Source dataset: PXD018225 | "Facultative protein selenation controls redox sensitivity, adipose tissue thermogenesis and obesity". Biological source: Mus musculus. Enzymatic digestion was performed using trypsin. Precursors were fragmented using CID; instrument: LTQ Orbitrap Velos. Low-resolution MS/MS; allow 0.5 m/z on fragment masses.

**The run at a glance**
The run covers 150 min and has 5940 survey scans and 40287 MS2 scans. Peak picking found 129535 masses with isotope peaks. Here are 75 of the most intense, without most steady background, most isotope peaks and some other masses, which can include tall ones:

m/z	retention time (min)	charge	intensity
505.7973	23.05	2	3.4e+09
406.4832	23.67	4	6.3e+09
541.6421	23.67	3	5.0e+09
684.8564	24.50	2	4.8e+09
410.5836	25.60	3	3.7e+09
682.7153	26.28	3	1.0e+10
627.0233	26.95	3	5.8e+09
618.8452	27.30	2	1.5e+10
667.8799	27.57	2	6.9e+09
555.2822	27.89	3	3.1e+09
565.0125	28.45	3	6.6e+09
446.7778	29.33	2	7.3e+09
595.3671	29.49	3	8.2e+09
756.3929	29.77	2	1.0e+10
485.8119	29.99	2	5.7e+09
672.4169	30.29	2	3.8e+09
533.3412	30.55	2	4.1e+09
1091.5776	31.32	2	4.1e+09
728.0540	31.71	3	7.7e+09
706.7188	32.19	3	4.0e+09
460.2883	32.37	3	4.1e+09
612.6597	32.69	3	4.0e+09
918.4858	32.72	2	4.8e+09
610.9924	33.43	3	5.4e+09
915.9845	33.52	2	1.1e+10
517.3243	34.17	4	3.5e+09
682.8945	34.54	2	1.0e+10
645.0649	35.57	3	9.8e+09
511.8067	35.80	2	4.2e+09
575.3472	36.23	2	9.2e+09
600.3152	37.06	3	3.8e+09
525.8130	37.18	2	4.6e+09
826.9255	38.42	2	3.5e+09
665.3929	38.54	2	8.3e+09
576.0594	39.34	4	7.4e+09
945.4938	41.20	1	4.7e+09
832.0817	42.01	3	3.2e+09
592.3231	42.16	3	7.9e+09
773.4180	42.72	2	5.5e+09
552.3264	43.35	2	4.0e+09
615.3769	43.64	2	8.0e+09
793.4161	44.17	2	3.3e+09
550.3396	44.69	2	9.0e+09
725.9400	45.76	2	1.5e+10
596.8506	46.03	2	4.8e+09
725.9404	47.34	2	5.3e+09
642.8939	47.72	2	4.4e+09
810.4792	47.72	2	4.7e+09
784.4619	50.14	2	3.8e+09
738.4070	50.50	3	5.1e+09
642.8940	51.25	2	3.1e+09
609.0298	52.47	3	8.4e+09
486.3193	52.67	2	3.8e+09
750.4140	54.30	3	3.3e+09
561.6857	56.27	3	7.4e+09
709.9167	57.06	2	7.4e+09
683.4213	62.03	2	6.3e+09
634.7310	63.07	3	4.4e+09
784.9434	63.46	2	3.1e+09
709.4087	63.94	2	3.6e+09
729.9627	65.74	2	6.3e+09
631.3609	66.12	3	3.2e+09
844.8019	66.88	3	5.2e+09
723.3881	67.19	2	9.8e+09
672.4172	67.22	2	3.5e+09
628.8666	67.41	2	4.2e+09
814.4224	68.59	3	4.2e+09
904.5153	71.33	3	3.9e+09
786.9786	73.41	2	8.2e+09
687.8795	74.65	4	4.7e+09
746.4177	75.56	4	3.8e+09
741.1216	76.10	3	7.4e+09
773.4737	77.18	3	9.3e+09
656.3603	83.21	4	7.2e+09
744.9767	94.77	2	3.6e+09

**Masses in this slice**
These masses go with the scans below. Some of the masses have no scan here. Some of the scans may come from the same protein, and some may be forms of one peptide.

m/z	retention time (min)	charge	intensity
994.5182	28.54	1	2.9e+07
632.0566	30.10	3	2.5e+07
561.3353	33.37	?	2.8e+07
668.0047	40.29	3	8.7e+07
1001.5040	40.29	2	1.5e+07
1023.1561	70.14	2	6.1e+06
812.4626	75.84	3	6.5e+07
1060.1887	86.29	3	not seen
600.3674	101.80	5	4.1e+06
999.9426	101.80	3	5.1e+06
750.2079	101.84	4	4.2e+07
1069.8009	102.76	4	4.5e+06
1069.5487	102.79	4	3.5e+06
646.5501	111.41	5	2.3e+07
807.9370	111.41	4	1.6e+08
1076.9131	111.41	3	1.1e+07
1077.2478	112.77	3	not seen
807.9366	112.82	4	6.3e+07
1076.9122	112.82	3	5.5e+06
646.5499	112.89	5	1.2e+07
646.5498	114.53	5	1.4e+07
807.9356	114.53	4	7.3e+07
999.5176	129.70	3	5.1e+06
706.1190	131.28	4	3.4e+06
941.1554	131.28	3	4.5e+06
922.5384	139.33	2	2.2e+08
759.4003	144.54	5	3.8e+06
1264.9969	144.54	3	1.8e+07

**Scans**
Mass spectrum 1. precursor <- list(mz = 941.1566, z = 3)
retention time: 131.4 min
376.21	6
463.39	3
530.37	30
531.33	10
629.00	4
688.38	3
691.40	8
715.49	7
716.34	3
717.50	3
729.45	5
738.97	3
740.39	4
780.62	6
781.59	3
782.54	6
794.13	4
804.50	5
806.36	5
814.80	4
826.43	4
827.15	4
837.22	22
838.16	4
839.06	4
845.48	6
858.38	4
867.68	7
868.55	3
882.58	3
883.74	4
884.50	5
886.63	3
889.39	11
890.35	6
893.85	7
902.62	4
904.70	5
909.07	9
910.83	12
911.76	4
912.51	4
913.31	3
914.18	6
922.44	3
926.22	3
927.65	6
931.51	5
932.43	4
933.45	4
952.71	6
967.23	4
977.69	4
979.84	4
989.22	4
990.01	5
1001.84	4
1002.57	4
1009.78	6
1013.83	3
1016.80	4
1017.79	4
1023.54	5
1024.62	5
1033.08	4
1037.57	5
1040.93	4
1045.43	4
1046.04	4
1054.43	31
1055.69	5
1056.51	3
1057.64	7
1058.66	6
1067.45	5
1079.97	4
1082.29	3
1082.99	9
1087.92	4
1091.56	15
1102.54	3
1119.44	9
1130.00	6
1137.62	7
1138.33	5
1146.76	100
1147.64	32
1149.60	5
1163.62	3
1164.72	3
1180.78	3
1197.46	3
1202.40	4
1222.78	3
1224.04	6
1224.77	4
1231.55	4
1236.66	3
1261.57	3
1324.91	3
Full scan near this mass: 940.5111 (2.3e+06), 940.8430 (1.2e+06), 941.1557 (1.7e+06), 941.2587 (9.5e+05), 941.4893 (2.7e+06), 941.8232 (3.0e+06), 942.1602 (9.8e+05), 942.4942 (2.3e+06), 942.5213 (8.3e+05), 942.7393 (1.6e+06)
Rank 1: (tmt)-YHDFGC(nem)ALLANLFASEGQPGK(tmt) - 99%
Ion assignments: 530.37 = y3 or b2 | 837.22 = b12^2 | 910.83 = b13^2 | 931.51 = y7 | 1002.57 = y8 | 1054.43 = b16^2 | 1082.99 = b17^2 | 1146.76 = y19^2 or b18^2 | 1149.60 = y9 | 1261.57 = b8

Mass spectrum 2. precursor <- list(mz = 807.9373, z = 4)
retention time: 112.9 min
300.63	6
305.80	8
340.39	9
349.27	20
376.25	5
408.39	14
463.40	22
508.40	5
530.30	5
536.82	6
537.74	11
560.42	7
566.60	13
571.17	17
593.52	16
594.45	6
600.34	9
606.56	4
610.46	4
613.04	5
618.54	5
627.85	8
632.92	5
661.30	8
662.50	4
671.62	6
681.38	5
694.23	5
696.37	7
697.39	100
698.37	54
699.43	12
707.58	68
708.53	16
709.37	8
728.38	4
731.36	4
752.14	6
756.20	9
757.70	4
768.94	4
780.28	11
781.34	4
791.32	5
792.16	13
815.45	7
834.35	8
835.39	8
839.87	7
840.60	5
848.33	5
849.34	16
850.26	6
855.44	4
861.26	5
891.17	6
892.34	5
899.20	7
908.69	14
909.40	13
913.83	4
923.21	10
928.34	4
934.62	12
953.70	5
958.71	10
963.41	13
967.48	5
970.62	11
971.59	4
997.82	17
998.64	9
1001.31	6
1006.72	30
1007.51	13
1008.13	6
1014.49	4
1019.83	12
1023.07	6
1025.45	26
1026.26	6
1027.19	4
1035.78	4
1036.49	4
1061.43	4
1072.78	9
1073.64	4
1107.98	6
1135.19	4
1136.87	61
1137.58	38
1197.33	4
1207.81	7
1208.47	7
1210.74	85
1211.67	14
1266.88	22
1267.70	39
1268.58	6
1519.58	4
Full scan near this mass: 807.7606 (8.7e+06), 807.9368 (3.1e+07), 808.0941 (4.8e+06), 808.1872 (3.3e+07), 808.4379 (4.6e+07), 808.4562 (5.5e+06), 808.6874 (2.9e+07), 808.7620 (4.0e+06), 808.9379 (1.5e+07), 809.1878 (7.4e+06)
Rank 1: (tmt)-K(tmt)LDSLGLC(nem)PVSC(nem)SMEFIPHSK(tmt) - 99%
Ion assignments: 349.27 = y4^2 | 376.25 = y1 | 408.39 = b3^2 | 463.40 = y2 | 593.52 = b7^2 | 600.34 = y3 | 697.39 = y4 | 698.37 = y4 13C | 707.58 = b8^2 | 756.20 = b9^2 | 815.45 = b3 | 849.34 = b11^2 | 908.69 = y13^2 | 963.41 = b12^2 | 997.82 = b13-H2O^2 or b5-H2O | 1006.72 = b13^2 | 1072.78 = b6 | 1073.64 = b6 13C | 1136.87 = b15^2 | 1207.81 = y18^2 | 1266.88 = b17^2

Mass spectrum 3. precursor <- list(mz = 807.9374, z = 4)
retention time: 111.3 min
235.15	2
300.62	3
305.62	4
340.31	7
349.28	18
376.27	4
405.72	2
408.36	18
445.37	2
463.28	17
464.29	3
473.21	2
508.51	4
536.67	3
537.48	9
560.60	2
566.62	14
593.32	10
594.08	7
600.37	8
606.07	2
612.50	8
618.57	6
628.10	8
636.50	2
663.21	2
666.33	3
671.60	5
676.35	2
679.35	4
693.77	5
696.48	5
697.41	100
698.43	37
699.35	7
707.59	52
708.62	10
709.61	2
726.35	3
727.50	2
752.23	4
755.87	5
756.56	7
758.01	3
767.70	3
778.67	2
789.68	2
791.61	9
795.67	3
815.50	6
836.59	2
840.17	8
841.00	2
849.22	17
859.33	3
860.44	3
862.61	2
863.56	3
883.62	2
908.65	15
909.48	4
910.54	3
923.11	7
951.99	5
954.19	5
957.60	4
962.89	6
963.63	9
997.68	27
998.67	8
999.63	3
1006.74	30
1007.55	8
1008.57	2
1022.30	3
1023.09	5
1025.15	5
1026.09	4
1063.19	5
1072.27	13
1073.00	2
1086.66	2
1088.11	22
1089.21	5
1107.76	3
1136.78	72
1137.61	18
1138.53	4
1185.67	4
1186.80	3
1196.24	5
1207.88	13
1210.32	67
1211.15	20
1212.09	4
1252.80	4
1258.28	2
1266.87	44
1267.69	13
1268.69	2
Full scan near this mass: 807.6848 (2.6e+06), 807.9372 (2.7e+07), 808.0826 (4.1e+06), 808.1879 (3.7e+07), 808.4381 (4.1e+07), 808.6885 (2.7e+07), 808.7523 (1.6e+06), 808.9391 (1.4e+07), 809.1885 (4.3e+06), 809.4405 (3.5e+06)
The same precursor as scan 2, but 2 min earlier. The peaks in common include scan 2's b17^2, y1, y2, y3, y4, y4^2, y13^2 and y18^2.
Rank 1: (tmt)-K(tmt)LDSLGLC(nem)PVSC(nem)SMEFIPHSK(tmt) - 99%
Ion assignments: 349.28 = y4^2 | 376.27 = y1 | 408.36 = b3^2 | 463.28 = y2 | 464.29 = y2 13C | 593.32 = b7^2 | 600.37 = y3 | 697.41 = y4 | 698.43 = y4 13C | 707.59 = b8^2 | 815.50 = b3 | 849.22 = b11^2 | 908.65 = y13^2 | 957.60 = y6 | 997.68 = b5-H2O or b13-H2O^2 | 1006.74 = b13^2 | 1072.27 = b14^2 | 1086.66 = y7 | 1136.78 = b15^2 | 1185.67 = b7 | 1186.80 = b7 13C | 1207.88 = y18^2 | 1210.32 = b16^2 | 1266.87 = b17^2

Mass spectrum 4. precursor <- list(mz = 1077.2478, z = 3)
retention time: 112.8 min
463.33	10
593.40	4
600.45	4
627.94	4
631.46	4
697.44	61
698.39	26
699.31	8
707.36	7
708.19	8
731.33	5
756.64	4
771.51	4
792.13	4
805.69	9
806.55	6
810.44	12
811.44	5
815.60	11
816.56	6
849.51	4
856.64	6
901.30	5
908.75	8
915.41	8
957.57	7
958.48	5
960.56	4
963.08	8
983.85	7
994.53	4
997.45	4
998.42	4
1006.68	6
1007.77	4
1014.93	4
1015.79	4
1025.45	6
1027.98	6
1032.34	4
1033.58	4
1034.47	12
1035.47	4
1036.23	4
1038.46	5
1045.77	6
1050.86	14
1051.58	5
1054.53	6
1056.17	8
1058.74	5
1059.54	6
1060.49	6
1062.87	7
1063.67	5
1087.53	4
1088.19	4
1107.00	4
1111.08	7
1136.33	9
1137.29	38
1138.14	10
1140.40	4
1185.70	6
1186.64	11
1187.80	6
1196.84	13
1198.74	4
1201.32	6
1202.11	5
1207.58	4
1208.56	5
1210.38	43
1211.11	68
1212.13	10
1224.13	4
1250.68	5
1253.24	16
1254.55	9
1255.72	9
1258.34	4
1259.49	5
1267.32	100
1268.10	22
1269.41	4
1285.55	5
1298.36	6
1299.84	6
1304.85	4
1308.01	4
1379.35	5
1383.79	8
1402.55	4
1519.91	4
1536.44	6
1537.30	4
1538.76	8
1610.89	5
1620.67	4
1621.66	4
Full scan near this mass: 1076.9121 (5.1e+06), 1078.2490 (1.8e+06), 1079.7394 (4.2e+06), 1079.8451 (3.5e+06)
Rank 1: (tmt)-K(tmt)LDSLGLC(nem)PVSC(nem)SMEFIPHSK(tmt) at M+1 - 98%
Ion assignments: 463.33 = y2 | 600.45 = y3 | 697.44 = y4 | 698.39 = y4 13C | 805.69 = b10^2 or y18^3 | 810.44 = y5 or y11^2 | 815.60 = b3 | 816.56 = b3 13C | 957.57 = y6 | 958.48 = y6 13C | 1136.33 = b15^2 | 1185.70 = b7 | 1207.58 = y18^2 | 1210.38 = b16^2

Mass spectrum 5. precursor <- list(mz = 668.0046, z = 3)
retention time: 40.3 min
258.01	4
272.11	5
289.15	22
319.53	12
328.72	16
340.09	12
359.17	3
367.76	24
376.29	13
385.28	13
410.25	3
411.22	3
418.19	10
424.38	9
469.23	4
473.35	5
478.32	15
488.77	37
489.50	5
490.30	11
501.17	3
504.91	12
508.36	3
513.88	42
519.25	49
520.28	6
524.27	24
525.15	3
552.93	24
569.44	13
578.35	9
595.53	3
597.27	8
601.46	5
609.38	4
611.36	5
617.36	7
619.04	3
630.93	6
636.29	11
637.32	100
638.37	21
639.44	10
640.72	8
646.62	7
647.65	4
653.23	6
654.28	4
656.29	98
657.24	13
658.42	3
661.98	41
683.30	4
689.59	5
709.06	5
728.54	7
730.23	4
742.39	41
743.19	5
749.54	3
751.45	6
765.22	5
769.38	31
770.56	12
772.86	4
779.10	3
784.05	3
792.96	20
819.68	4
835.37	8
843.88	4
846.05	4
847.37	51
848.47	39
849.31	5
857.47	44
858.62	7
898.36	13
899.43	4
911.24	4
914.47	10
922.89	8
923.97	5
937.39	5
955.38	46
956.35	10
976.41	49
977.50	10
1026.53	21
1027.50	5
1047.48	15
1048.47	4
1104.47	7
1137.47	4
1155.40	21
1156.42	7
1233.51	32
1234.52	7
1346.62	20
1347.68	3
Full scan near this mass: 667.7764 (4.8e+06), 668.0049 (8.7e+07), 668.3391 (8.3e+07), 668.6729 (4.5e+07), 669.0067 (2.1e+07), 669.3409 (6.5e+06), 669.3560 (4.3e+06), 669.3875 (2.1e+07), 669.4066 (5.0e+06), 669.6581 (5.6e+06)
Rank 1: (tmt)-EMFPIEAGEIHTENR - 99%
Ion assignments: 272.11 = y2-NH3 | 289.15 = y2 | 328.72 = y5^2 | 359.17 = b1 | 367.76 = b4^2 | 385.28 = y6^2 | 418.19 = y3 | 424.38 = b5^2 | 478.32 = y8^2 | 488.77 = b6^2 | 490.30 = b2 | 501.17 = y4-H2O | 504.91 = y9-H2O^2 or y13^3 | 513.88 = y9^2 | 519.25 = y4 | 520.28 = y4 13C | 524.27 = b7^2 | 552.93 = b8^2 | 569.44 = y10-H2O^2 | 578.35 = y10^2 | 617.36 = b9^2 | 637.32 = b3 | 638.37 = b3 13C | 656.29 = y5 | 657.24 = y5 13C | 661.98 = prec-H2O^3 | 683.30 = y12^2 | 742.39 = b11^2 | 769.38 = y6 | 770.56 = y6 13C | 792.96 = b12^2 | 847.37 = b5 | 857.47 = b13^2 | 898.36 = y7 | 899.43 = y7 13C | 914.47 = b14^2 | 937.39 = y8-H2O | 955.38 = y8 | 956.35 = y8 13C | 976.41 = b6 | 977.50 = b6 13C | 1026.53 = y9 | 1027.50 = y9 13C | 1047.48 = b7 | 1048.47 = b7 13C | 1104.47 = b8 | 1137.47 = y10-H2O | 1155.40 = y10 | 1156.42 = y10 13C | 1233.51 = b9 | 1234.52 = b9 13C | 1346.62 = b10 | 1347.68 = b10 13C

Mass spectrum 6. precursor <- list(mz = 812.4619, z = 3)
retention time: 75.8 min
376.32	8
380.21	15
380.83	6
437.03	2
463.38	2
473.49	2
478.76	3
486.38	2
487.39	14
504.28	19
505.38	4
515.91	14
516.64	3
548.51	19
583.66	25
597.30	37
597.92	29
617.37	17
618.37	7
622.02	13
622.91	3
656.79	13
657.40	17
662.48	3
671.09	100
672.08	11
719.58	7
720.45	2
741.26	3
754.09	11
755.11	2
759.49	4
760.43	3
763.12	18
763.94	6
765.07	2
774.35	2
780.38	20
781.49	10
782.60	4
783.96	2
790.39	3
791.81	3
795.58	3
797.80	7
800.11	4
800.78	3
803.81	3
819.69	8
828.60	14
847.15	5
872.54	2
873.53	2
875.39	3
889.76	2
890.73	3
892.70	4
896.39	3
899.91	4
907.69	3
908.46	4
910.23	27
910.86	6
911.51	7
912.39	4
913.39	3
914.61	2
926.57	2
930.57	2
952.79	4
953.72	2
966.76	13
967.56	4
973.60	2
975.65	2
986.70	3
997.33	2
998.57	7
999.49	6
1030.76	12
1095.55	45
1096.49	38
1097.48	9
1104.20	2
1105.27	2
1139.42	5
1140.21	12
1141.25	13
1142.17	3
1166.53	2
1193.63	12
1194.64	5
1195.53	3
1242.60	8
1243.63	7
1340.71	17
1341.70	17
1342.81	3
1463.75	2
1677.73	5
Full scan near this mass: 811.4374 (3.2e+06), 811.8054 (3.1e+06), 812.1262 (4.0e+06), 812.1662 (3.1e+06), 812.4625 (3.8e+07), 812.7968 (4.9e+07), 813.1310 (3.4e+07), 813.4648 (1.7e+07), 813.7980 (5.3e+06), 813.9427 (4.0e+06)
Rank 1: (tmt)-K(tmt)GDITGYFPSMYLQK(tmt) - 99%
Ion assignments: 376.32 = y1 | 380.21 = b3^2 | 487.39 = b5^2 | 504.28 = y2 | 505.38 = y2 13C | 515.91 = b6^2 | 548.51 = y7^2 | 597.30 = b7^2 | 617.37 = y3 | 618.37 = y3 13C | 622.02 = y8^2 | 671.09 = b8^2 | 754.09 = b10-H2O^2 | 759.49 = b3 | 763.12 = b10^2 | 780.38 = y4 | 781.49 = y4 13C | 828.60 = b11^2 | 872.54 = b4 | 896.39 = y13^2 | 910.23 = b12^2 | 911.51 = y5 | 912.39 = y5 13C | 966.76 = b13^2 | 973.60 = b5 | 998.57 = y6 | 1030.76 = b14^2 | 1095.55 = y7 | 1096.49 = y7 13C | 1193.63 = b7 | 1194.64 = b7 13C | 1242.60 = y8 | 1243.63 = y8 13C | 1340.71 = b8 | 1341.70 = b8 13C

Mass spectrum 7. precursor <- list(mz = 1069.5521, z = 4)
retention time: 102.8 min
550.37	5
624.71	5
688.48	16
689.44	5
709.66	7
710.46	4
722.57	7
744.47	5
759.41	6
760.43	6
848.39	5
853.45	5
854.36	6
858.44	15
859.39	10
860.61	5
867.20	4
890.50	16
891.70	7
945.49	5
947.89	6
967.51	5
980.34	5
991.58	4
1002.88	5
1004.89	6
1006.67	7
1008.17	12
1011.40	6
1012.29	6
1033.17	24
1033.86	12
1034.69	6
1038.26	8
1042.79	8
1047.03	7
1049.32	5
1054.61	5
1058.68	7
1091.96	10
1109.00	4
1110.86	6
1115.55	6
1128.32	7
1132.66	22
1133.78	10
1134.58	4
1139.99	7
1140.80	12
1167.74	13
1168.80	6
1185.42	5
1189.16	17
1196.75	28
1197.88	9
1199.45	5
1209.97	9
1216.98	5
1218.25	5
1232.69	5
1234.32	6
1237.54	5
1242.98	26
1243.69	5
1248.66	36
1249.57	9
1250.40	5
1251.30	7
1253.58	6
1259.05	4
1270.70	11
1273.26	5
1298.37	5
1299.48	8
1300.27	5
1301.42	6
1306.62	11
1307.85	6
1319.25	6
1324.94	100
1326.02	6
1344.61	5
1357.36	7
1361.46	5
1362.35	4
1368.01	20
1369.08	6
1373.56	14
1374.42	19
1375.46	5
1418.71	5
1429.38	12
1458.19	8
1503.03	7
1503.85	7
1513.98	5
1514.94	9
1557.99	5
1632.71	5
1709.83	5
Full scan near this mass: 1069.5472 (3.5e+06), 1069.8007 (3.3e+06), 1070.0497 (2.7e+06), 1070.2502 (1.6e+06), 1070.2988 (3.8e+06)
Rank 1: (tmt)-ETIDAVPNAIPGRTDIELEIYGMEGIPEK(tmt)DMDER - 99%
Ion assignments: 550.37 = y4 | 688.48 = b4 | 689.44 = b4 13C | 759.41 = b5 | 858.44 = b6 | 859.39 = b6 13C | 890.50 = b15^2 | 1132.66 = b19^2 | 1140.80 = b9 | 1189.16 = b20^2 | 1196.75 = y30^3 | 1242.98 = b30^3 | 1248.66 = y8 | 1249.57 = y8 13C | 1270.70 = b21^2 | 1306.62 = y33^3 or y20^2 | 1324.94 = b32^3 | 1368.01 = b33^3 | 1418.71 = y10 | 1429.38 = b24^2 | 1458.19 = b25^2

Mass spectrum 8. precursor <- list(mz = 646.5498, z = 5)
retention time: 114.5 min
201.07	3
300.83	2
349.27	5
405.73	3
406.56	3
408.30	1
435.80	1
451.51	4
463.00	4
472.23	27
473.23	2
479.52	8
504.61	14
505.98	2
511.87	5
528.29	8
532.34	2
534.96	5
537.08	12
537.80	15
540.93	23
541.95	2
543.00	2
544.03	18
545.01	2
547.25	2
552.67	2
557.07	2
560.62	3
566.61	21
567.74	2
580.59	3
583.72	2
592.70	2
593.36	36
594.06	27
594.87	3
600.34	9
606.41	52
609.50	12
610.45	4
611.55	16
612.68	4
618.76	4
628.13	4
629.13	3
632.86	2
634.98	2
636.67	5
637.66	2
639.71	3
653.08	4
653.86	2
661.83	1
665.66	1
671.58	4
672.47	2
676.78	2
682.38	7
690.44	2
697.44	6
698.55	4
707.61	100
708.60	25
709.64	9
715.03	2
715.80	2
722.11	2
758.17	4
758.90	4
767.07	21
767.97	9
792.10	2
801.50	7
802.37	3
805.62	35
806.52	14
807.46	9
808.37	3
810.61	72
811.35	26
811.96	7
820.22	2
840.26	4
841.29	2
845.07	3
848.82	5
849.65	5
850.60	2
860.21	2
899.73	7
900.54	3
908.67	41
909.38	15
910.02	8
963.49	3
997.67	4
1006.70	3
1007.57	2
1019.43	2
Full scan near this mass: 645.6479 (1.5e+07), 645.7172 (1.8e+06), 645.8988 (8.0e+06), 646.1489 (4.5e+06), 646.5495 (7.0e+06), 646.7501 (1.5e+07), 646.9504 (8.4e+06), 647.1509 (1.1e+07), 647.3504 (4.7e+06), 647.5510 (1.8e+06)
Same neutral mass as scan 2, in a different charge state, but 2 min later. The peaks in common include scan 2's b7^2, b8^2, b13^2, y3, y4 and y13^2.
Rank 1: (tmt)-K(tmt)LDSLGLC(nem)PVSC(nem)SMEFIPHSK(tmt) - 99%
Ion assignments: 537.08 = b6^2 | 540.93 = y11^3 | 544.03 = y7^2 | 593.36 = b7^2 | 600.34 = y3 | 606.41 = y13^3 | 609.50 = y8^2 | 697.44 = y4 | 707.61 = b8^2 | 767.07 = y10^2 | 805.62 = b10^2 or y18^3 | 810.61 = y5 or y11^2 | 908.67 = y13^2 | 1006.70 = b13^2

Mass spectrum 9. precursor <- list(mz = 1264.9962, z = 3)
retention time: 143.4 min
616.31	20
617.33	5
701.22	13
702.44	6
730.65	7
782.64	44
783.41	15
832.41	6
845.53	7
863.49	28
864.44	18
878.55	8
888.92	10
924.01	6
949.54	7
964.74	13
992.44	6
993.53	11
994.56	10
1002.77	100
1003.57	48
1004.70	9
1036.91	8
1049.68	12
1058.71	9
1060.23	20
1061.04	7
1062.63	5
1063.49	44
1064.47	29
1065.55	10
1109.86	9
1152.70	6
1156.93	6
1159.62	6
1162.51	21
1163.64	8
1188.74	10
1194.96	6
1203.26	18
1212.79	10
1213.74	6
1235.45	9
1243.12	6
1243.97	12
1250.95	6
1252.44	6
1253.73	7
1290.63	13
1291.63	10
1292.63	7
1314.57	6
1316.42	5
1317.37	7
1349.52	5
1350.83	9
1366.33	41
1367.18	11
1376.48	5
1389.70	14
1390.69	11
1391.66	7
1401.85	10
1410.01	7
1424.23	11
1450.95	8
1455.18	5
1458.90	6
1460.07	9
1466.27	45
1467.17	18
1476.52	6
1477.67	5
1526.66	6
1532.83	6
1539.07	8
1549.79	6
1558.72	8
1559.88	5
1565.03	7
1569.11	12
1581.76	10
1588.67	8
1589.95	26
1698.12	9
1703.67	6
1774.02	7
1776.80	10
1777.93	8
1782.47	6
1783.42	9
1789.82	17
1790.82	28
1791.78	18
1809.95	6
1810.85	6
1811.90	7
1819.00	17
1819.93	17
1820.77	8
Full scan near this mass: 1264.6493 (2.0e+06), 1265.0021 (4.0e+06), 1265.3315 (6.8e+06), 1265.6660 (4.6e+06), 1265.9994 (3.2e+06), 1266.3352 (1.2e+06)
Rank 1: (tmt)-GLTDNFADVQVSVVDC(nem)PDLTK(tmt)EPFTFPVR - 99%
Ion assignments: 616.31 = b4 | 617.33 = b4 13C | 782.64 = y11^2 | 845.53 = y7-H2O | 863.49 = y7 | 864.44 = y7 13C | 992.44 = y8 | 993.53 = y14-H2O^2 | 1002.77 = y14^2 | 1060.23 = y15^2 or y25^3 | 1063.49 = b8 | 1064.47 = b8 13C | 1109.86 = y16^2 | 1162.51 = b9 | 1163.64 = b9 13C | 1243.12 = y19-H2O^2 | 1290.63 = b10 | 1291.63 = b10 13C | 1389.70 = b11 | 1390.69 = b11 13C | 1458.90 = y23^2 | 1558.72 = b13-NH3 | 1559.88 = b13-NH3 13C | 1789.82 = b15 | 1809.95 = b28^2

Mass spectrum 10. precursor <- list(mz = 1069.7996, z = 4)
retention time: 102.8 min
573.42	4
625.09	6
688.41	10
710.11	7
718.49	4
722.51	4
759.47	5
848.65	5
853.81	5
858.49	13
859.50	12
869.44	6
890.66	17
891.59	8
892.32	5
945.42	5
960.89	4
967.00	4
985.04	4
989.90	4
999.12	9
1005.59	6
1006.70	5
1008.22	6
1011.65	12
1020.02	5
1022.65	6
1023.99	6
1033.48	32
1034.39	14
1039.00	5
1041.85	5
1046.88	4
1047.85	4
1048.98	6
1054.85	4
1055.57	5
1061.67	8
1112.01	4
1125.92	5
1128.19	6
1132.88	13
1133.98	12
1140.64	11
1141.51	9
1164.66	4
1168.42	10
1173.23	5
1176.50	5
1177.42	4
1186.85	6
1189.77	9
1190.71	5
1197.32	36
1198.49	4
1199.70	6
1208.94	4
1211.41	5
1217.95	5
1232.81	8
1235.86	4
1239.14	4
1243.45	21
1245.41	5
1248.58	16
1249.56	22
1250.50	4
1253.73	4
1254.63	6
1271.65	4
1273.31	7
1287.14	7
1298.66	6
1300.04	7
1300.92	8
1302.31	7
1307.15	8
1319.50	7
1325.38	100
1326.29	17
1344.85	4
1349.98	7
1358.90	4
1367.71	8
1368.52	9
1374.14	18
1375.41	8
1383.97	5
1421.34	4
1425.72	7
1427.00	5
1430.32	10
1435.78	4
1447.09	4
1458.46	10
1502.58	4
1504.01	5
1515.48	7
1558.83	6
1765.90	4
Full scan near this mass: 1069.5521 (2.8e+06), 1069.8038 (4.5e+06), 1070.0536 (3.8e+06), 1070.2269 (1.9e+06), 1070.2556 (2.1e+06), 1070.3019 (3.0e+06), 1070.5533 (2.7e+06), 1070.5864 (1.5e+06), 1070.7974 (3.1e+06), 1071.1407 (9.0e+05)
Rank 1: (tmt)-ETIDAVPNAIPGRTDIELEIYGMEGIPEK(tmt)DMDER at M+1 - 75% or other - 25%
Ion assignments: 573.42 = b3 | 688.41 = b4 | 759.47 = b5 | 858.49 = b6 | 890.66 = b15^2 | 1011.65 = b17^2 | 1022.65 = y6 | 1132.88 = b19^2 | 1140.64 = b9 | 1141.51 = b9 13C | 1248.58 = y8 | 1253.73 = b10 | 1367.71 = b33^3

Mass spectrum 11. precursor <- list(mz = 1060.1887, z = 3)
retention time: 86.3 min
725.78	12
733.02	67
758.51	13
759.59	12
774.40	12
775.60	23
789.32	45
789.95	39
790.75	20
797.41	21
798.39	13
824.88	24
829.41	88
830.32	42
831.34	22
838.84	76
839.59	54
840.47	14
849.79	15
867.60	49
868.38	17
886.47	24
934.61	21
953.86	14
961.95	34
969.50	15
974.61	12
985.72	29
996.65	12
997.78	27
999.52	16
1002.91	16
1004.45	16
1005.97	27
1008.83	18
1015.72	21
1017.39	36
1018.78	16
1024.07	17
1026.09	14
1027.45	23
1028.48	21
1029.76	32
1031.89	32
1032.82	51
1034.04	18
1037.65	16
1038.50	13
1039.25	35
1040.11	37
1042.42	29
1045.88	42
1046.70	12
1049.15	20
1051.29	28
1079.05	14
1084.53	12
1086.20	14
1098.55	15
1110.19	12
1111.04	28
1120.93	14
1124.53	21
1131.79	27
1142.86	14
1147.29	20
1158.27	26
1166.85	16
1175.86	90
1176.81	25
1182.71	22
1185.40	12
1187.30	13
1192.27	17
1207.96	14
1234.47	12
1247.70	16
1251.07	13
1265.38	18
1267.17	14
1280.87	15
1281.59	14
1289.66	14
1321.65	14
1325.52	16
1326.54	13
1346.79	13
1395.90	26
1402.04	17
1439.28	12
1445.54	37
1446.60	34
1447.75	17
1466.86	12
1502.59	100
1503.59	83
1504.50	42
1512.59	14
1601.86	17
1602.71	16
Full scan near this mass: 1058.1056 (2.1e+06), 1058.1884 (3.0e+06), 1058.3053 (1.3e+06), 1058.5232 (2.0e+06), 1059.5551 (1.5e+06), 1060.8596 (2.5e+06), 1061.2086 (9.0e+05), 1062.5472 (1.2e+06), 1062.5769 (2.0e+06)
Rank 1: (tmt)-QC(nem)QDPTGHQDLVGPYSTTVFFISQR - 99%
Ion assignments: 733.02 = b10^2 | 789.32 = b11^2 | 797.41 = y6 | 798.39 = y6 13C | 829.41 = b4 | 830.32 = b4 13C | 838.84 = b12^2 | 867.60 = b13^2 | 1027.45 = b6 | 1098.55 = y9 | 1175.86 = y21^2 | 1185.40 = y10 | 1445.54 = y12 | 1446.60 = y12 13C | 1502.59 = y13 or b24^2

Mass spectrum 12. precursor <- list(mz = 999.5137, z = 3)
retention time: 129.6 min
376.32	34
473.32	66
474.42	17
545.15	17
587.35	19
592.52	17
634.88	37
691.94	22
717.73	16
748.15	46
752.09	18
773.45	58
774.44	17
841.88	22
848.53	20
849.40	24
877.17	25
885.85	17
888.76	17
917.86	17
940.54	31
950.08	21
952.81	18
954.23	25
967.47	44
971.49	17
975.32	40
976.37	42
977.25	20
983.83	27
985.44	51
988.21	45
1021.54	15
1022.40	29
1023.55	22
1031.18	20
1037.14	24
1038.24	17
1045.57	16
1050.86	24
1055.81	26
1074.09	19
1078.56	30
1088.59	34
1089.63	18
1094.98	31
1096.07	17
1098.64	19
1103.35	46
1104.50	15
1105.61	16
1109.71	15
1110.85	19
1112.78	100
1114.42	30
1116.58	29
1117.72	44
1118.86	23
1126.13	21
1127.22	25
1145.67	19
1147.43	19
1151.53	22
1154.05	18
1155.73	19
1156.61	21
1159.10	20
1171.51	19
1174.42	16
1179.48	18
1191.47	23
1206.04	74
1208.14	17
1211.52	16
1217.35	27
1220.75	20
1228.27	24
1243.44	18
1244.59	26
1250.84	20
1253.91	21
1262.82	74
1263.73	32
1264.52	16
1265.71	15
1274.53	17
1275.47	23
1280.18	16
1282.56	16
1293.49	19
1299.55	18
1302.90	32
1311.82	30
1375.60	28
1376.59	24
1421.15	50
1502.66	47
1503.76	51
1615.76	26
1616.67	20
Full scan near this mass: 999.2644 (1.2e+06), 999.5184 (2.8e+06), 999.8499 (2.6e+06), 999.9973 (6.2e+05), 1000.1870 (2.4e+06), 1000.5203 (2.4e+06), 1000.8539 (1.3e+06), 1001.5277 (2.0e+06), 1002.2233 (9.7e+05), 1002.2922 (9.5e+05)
Rank 1: (tmt)-GTFPC(nem)DISVLDIHQDLDWNPK(tmt) - 99%
Ion assignments: 376.32 = y1 | 473.32 = y2 | 474.42 = y2 13C | 587.35 = y3 | 748.15 = y10^2 | 752.09 = b11^2 | 773.45 = y4 | 774.44 = y4 13C | 877.17 = b13^2 | 975.32 = b6 | 1088.59 = b7 | 1089.63 = b7 13C | 1098.64 = y7-H2O | 1112.78 = b17^2 | 1116.58 = y7 | 1206.04 = b18^2 | 1244.59 = y8 | 1262.82 = b19^2 | 1274.53 = b9 | 1502.66 = b11 | 1503.76 = b11 13C | 1615.76 = b12 | 1616.67 = b12 13C

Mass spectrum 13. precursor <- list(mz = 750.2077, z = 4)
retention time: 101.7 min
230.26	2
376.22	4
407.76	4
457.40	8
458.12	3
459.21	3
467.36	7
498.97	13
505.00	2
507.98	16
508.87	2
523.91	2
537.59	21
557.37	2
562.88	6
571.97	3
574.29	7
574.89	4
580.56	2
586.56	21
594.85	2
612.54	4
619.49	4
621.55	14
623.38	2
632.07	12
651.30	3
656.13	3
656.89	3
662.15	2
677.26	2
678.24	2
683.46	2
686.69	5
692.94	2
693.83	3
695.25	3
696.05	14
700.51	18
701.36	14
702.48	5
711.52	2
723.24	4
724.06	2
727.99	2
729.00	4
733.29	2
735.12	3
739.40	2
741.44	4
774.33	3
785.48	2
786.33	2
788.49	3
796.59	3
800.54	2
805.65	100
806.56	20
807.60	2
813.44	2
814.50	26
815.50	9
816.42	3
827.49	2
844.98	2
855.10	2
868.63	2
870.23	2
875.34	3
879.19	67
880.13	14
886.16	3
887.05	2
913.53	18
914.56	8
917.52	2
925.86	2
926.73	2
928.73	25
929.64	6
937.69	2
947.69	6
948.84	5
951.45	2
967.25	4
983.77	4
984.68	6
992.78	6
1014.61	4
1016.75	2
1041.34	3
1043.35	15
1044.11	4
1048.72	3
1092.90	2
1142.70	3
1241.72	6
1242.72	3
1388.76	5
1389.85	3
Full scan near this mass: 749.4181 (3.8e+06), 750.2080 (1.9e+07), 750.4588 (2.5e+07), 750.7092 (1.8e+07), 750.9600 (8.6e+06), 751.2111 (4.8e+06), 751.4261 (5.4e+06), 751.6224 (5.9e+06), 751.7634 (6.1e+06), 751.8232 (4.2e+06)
Rank 1: (tmt)-LLTSGIVTQVFPLHDTEALK(tmt)K(tmt) - 99%
Ion assignments: 376.22 = y1 | 457.40 = b7^2 | 507.98 = b8^2 | 537.59 = y10^3 | 557.37 = b3 | 586.56 = y11^3 | 621.55 = b10^2 | 632.07 = y7^2 | 683.46 = b5-H2O | 696.05 = y14^3 | 700.51 = y8^2 | 805.65 = y10^2 | 814.50 = b6 | 815.50 = b6 13C | 868.63 = b14^2 | 879.19 = y11^2 | 913.53 = b7 | 914.56 = b7 13C | 928.73 = y12^2 | 992.78 = y13^2 | 1014.61 = b8 | 1043.35 = y14^2 | 1142.70 = b9 | 1241.72 = b10 | 1242.72 = b10 13C | 1388.76 = b11 | 1389.85 = b11 13C

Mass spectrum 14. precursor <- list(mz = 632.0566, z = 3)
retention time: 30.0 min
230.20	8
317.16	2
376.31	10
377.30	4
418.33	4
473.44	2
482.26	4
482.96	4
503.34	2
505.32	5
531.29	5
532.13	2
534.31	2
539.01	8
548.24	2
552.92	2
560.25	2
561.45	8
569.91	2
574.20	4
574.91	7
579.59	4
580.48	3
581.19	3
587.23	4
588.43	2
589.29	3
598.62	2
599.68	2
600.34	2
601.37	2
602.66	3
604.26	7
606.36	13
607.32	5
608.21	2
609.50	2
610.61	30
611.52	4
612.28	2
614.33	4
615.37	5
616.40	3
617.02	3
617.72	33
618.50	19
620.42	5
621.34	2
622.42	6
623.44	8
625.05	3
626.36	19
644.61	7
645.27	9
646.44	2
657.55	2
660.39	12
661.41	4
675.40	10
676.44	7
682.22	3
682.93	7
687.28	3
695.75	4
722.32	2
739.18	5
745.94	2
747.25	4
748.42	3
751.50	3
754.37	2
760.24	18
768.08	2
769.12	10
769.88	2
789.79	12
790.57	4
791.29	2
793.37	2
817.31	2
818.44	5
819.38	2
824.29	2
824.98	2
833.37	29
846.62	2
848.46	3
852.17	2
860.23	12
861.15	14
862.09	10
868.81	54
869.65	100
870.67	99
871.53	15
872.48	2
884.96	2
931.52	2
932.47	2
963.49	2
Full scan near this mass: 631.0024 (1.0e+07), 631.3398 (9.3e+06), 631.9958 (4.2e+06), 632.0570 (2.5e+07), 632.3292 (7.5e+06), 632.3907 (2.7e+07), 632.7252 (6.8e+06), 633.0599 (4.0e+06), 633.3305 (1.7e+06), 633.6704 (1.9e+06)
Rank 1: (tmt)-STIESALK(tmt)TEK(tmt) - 99%
Ion assignments: 317.16 = b1 | 376.31 = y1 | 418.33 = b2 | 503.34 = a3 | 505.32 = y2 | 531.29 = b3 | 606.36 = y3 | 607.32 = y3 13C | 617.72 = y7^2 | 626.36 = prec-H2O^3 | 645.27 = b8^2 | 660.39 = b4 | 661.41 = b4 13C | 760.24 = b10^2 | 789.79 = y10^2 | 818.44 = b6 | 819.38 = b6 13C | 931.52 = b7

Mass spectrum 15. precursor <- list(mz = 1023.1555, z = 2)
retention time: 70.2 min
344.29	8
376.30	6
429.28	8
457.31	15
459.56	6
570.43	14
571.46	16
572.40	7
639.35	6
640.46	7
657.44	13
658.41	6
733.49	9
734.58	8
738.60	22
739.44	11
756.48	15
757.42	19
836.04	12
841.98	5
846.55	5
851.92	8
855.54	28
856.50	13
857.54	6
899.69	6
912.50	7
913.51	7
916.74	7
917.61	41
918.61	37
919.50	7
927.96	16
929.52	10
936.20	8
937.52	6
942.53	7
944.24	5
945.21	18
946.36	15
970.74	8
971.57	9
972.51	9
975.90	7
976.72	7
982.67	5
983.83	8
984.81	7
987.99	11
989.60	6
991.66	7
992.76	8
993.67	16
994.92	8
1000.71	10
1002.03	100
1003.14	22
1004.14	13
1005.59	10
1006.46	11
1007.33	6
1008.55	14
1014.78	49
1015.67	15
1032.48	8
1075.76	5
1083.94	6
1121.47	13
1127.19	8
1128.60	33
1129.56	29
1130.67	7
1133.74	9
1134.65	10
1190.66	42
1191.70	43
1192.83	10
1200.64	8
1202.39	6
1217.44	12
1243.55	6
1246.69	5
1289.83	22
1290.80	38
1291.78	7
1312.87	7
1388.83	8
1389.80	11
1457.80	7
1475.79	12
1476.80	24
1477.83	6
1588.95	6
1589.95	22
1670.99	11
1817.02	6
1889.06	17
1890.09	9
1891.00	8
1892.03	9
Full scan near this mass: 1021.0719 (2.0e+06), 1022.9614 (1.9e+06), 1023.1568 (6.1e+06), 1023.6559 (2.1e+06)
Rank 1: (tmt)-NILSVVGTDALK(tmt)K(tmt) - 99%
Ion assignments: 344.29 = b1 | 376.30 = y1 | 429.28 = a2 | 457.31 = b2 | 570.43 = b3 | 639.35 = b4-H2O | 640.46 = b4-NH3 | 657.44 = b4 | 658.41 = b4 13C | 733.49 = y2 | 738.60 = y10^2 or b5-H2O | 756.48 = b5 | 846.55 = y3 | 855.54 = b6 | 856.50 = b6 13C | 899.69 = y4-H2O | 912.50 = b7 | 917.61 = y4 | 1128.60 = b9 | 1129.56 = b9 13C | 1133.74 = y6 | 1190.66 = y7 | 1289.83 = y8 | 1312.87 = b11 | 1388.83 = y9 | 1457.80 = y10-H2O | 1475.79 = y10 | 1588.95 = y11

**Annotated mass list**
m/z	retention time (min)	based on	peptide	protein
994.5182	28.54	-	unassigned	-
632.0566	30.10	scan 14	(tmt)-STIESALK(tmt)TEK(tmt)	Taco1
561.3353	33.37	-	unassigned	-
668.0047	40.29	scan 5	(tmt)-EMFPIEAGEIHTENR	Ncf1
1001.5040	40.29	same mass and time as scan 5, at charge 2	(tmt)-EMFPIEAGEIHTENR	Ncf1
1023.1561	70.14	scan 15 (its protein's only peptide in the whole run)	(tmt)-NILSVVGTDALK(tmt)K(tmt)	Prpf4 (rests on one peptide)
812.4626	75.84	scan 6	(tmt)-K(tmt)GDITGYFPSMYLQK(tmt)	Ncf1
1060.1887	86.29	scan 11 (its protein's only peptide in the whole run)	(tmt)-QC(nem)QDPTGHQDLVGPYSTTVFFISQR	Fndc3a (rests on one peptide)
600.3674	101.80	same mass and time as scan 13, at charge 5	(tmt)-LLTSGIVTQVFPLHDTEALK(tmt)K(tmt)	Ano10
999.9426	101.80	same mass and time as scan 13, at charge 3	(tmt)-LLTSGIVTQVFPLHDTEALK(tmt)K(tmt)	Ano10
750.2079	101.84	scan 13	(tmt)-LLTSGIVTQVFPLHDTEALK(tmt)K(tmt)	Ano10
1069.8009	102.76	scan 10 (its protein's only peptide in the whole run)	(tmt)-ETIDAVPNAIPGRTDIELEIYGMEGIPEK(tmt)DMDER at M+1 (uncertain)	Znf207, if the peptide is right (rests on one peptide)
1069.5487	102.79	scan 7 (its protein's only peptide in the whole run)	(tmt)-ETIDAVPNAIPGRTDIELEIYGMEGIPEK(tmt)DMDER	Znf207 (rests on one peptide)
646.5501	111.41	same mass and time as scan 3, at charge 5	(tmt)-K(tmt)LDSLGLC(nem)PVSC(nem)SMEFIPHSK(tmt)	Taco1
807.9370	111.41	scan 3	(tmt)-K(tmt)LDSLGLC(nem)PVSC(nem)SMEFIPHSK(tmt)	Taco1
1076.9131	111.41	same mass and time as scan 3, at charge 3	(tmt)-K(tmt)LDSLGLC(nem)PVSC(nem)SMEFIPHSK(tmt)	Taco1
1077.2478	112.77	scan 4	(tmt)-K(tmt)LDSLGLC(nem)PVSC(nem)SMEFIPHSK(tmt) at M+1	Taco1
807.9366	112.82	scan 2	(tmt)-K(tmt)LDSLGLC(nem)PVSC(nem)SMEFIPHSK(tmt)	Taco1
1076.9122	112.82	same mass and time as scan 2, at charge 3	(tmt)-K(tmt)LDSLGLC(nem)PVSC(nem)SMEFIPHSK(tmt)	Taco1
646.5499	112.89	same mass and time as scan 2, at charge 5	(tmt)-K(tmt)LDSLGLC(nem)PVSC(nem)SMEFIPHSK(tmt)	Taco1
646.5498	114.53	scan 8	(tmt)-K(tmt)LDSLGLC(nem)PVSC(nem)SMEFIPHSK(tmt)	Taco1
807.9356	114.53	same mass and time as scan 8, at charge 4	(tmt)-K(tmt)LDSLGLC(nem)PVSC(nem)SMEFIPHSK(tmt)	Taco1
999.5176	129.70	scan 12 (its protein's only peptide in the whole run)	(tmt)-GTFPC(nem)DISVLDIHQDLDWNPK(tmt)	Usp47 (rests on one peptide)
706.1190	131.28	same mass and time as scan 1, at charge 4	(tmt)-YHDFGC(nem)ALLANLFASEGQPGK(tmt)	Ester hydrolase C11orf54 homolog (Q91V76)
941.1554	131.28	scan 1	(tmt)-YHDFGC(nem)ALLANLFASEGQPGK(tmt)	Ester hydrolase C11orf54 homolog (Q91V76)
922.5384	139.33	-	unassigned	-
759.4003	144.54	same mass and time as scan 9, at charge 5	(tmt)-GLTDNFADVQVSVVDC(nem)PDLTK(tmt)EPFTFPVR	Ester hydrolase C11orf54 homolog (Q91V76)
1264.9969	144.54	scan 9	(tmt)-GLTDNFADVQVSVVDC(nem)PDLTK(tmt)EPFTFPVR	Ester hydrolase C11orf54 homolog (Q91V76)

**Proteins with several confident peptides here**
- Scans 1 and 9: 2 peptides of Ester hydrolase C11orf54 homolog (Q91V76). These scans cover residues 23-51 and 149-169 of its 315 residues.
- Scans 2, 3, 4, 8 and 14: 2 peptides of Translational activator of cytochrome c oxidase 1 (Taco1, Q8K0Z7). These scans cover residues 117-127 and 242-262 of its 294 residues.
- Scans 5 and 6: 2 peptides of Neutrophil cytosol factor 1 (Ncf1, Q09014). These scans cover residues 56-70 and 268-282 of its 390 residues.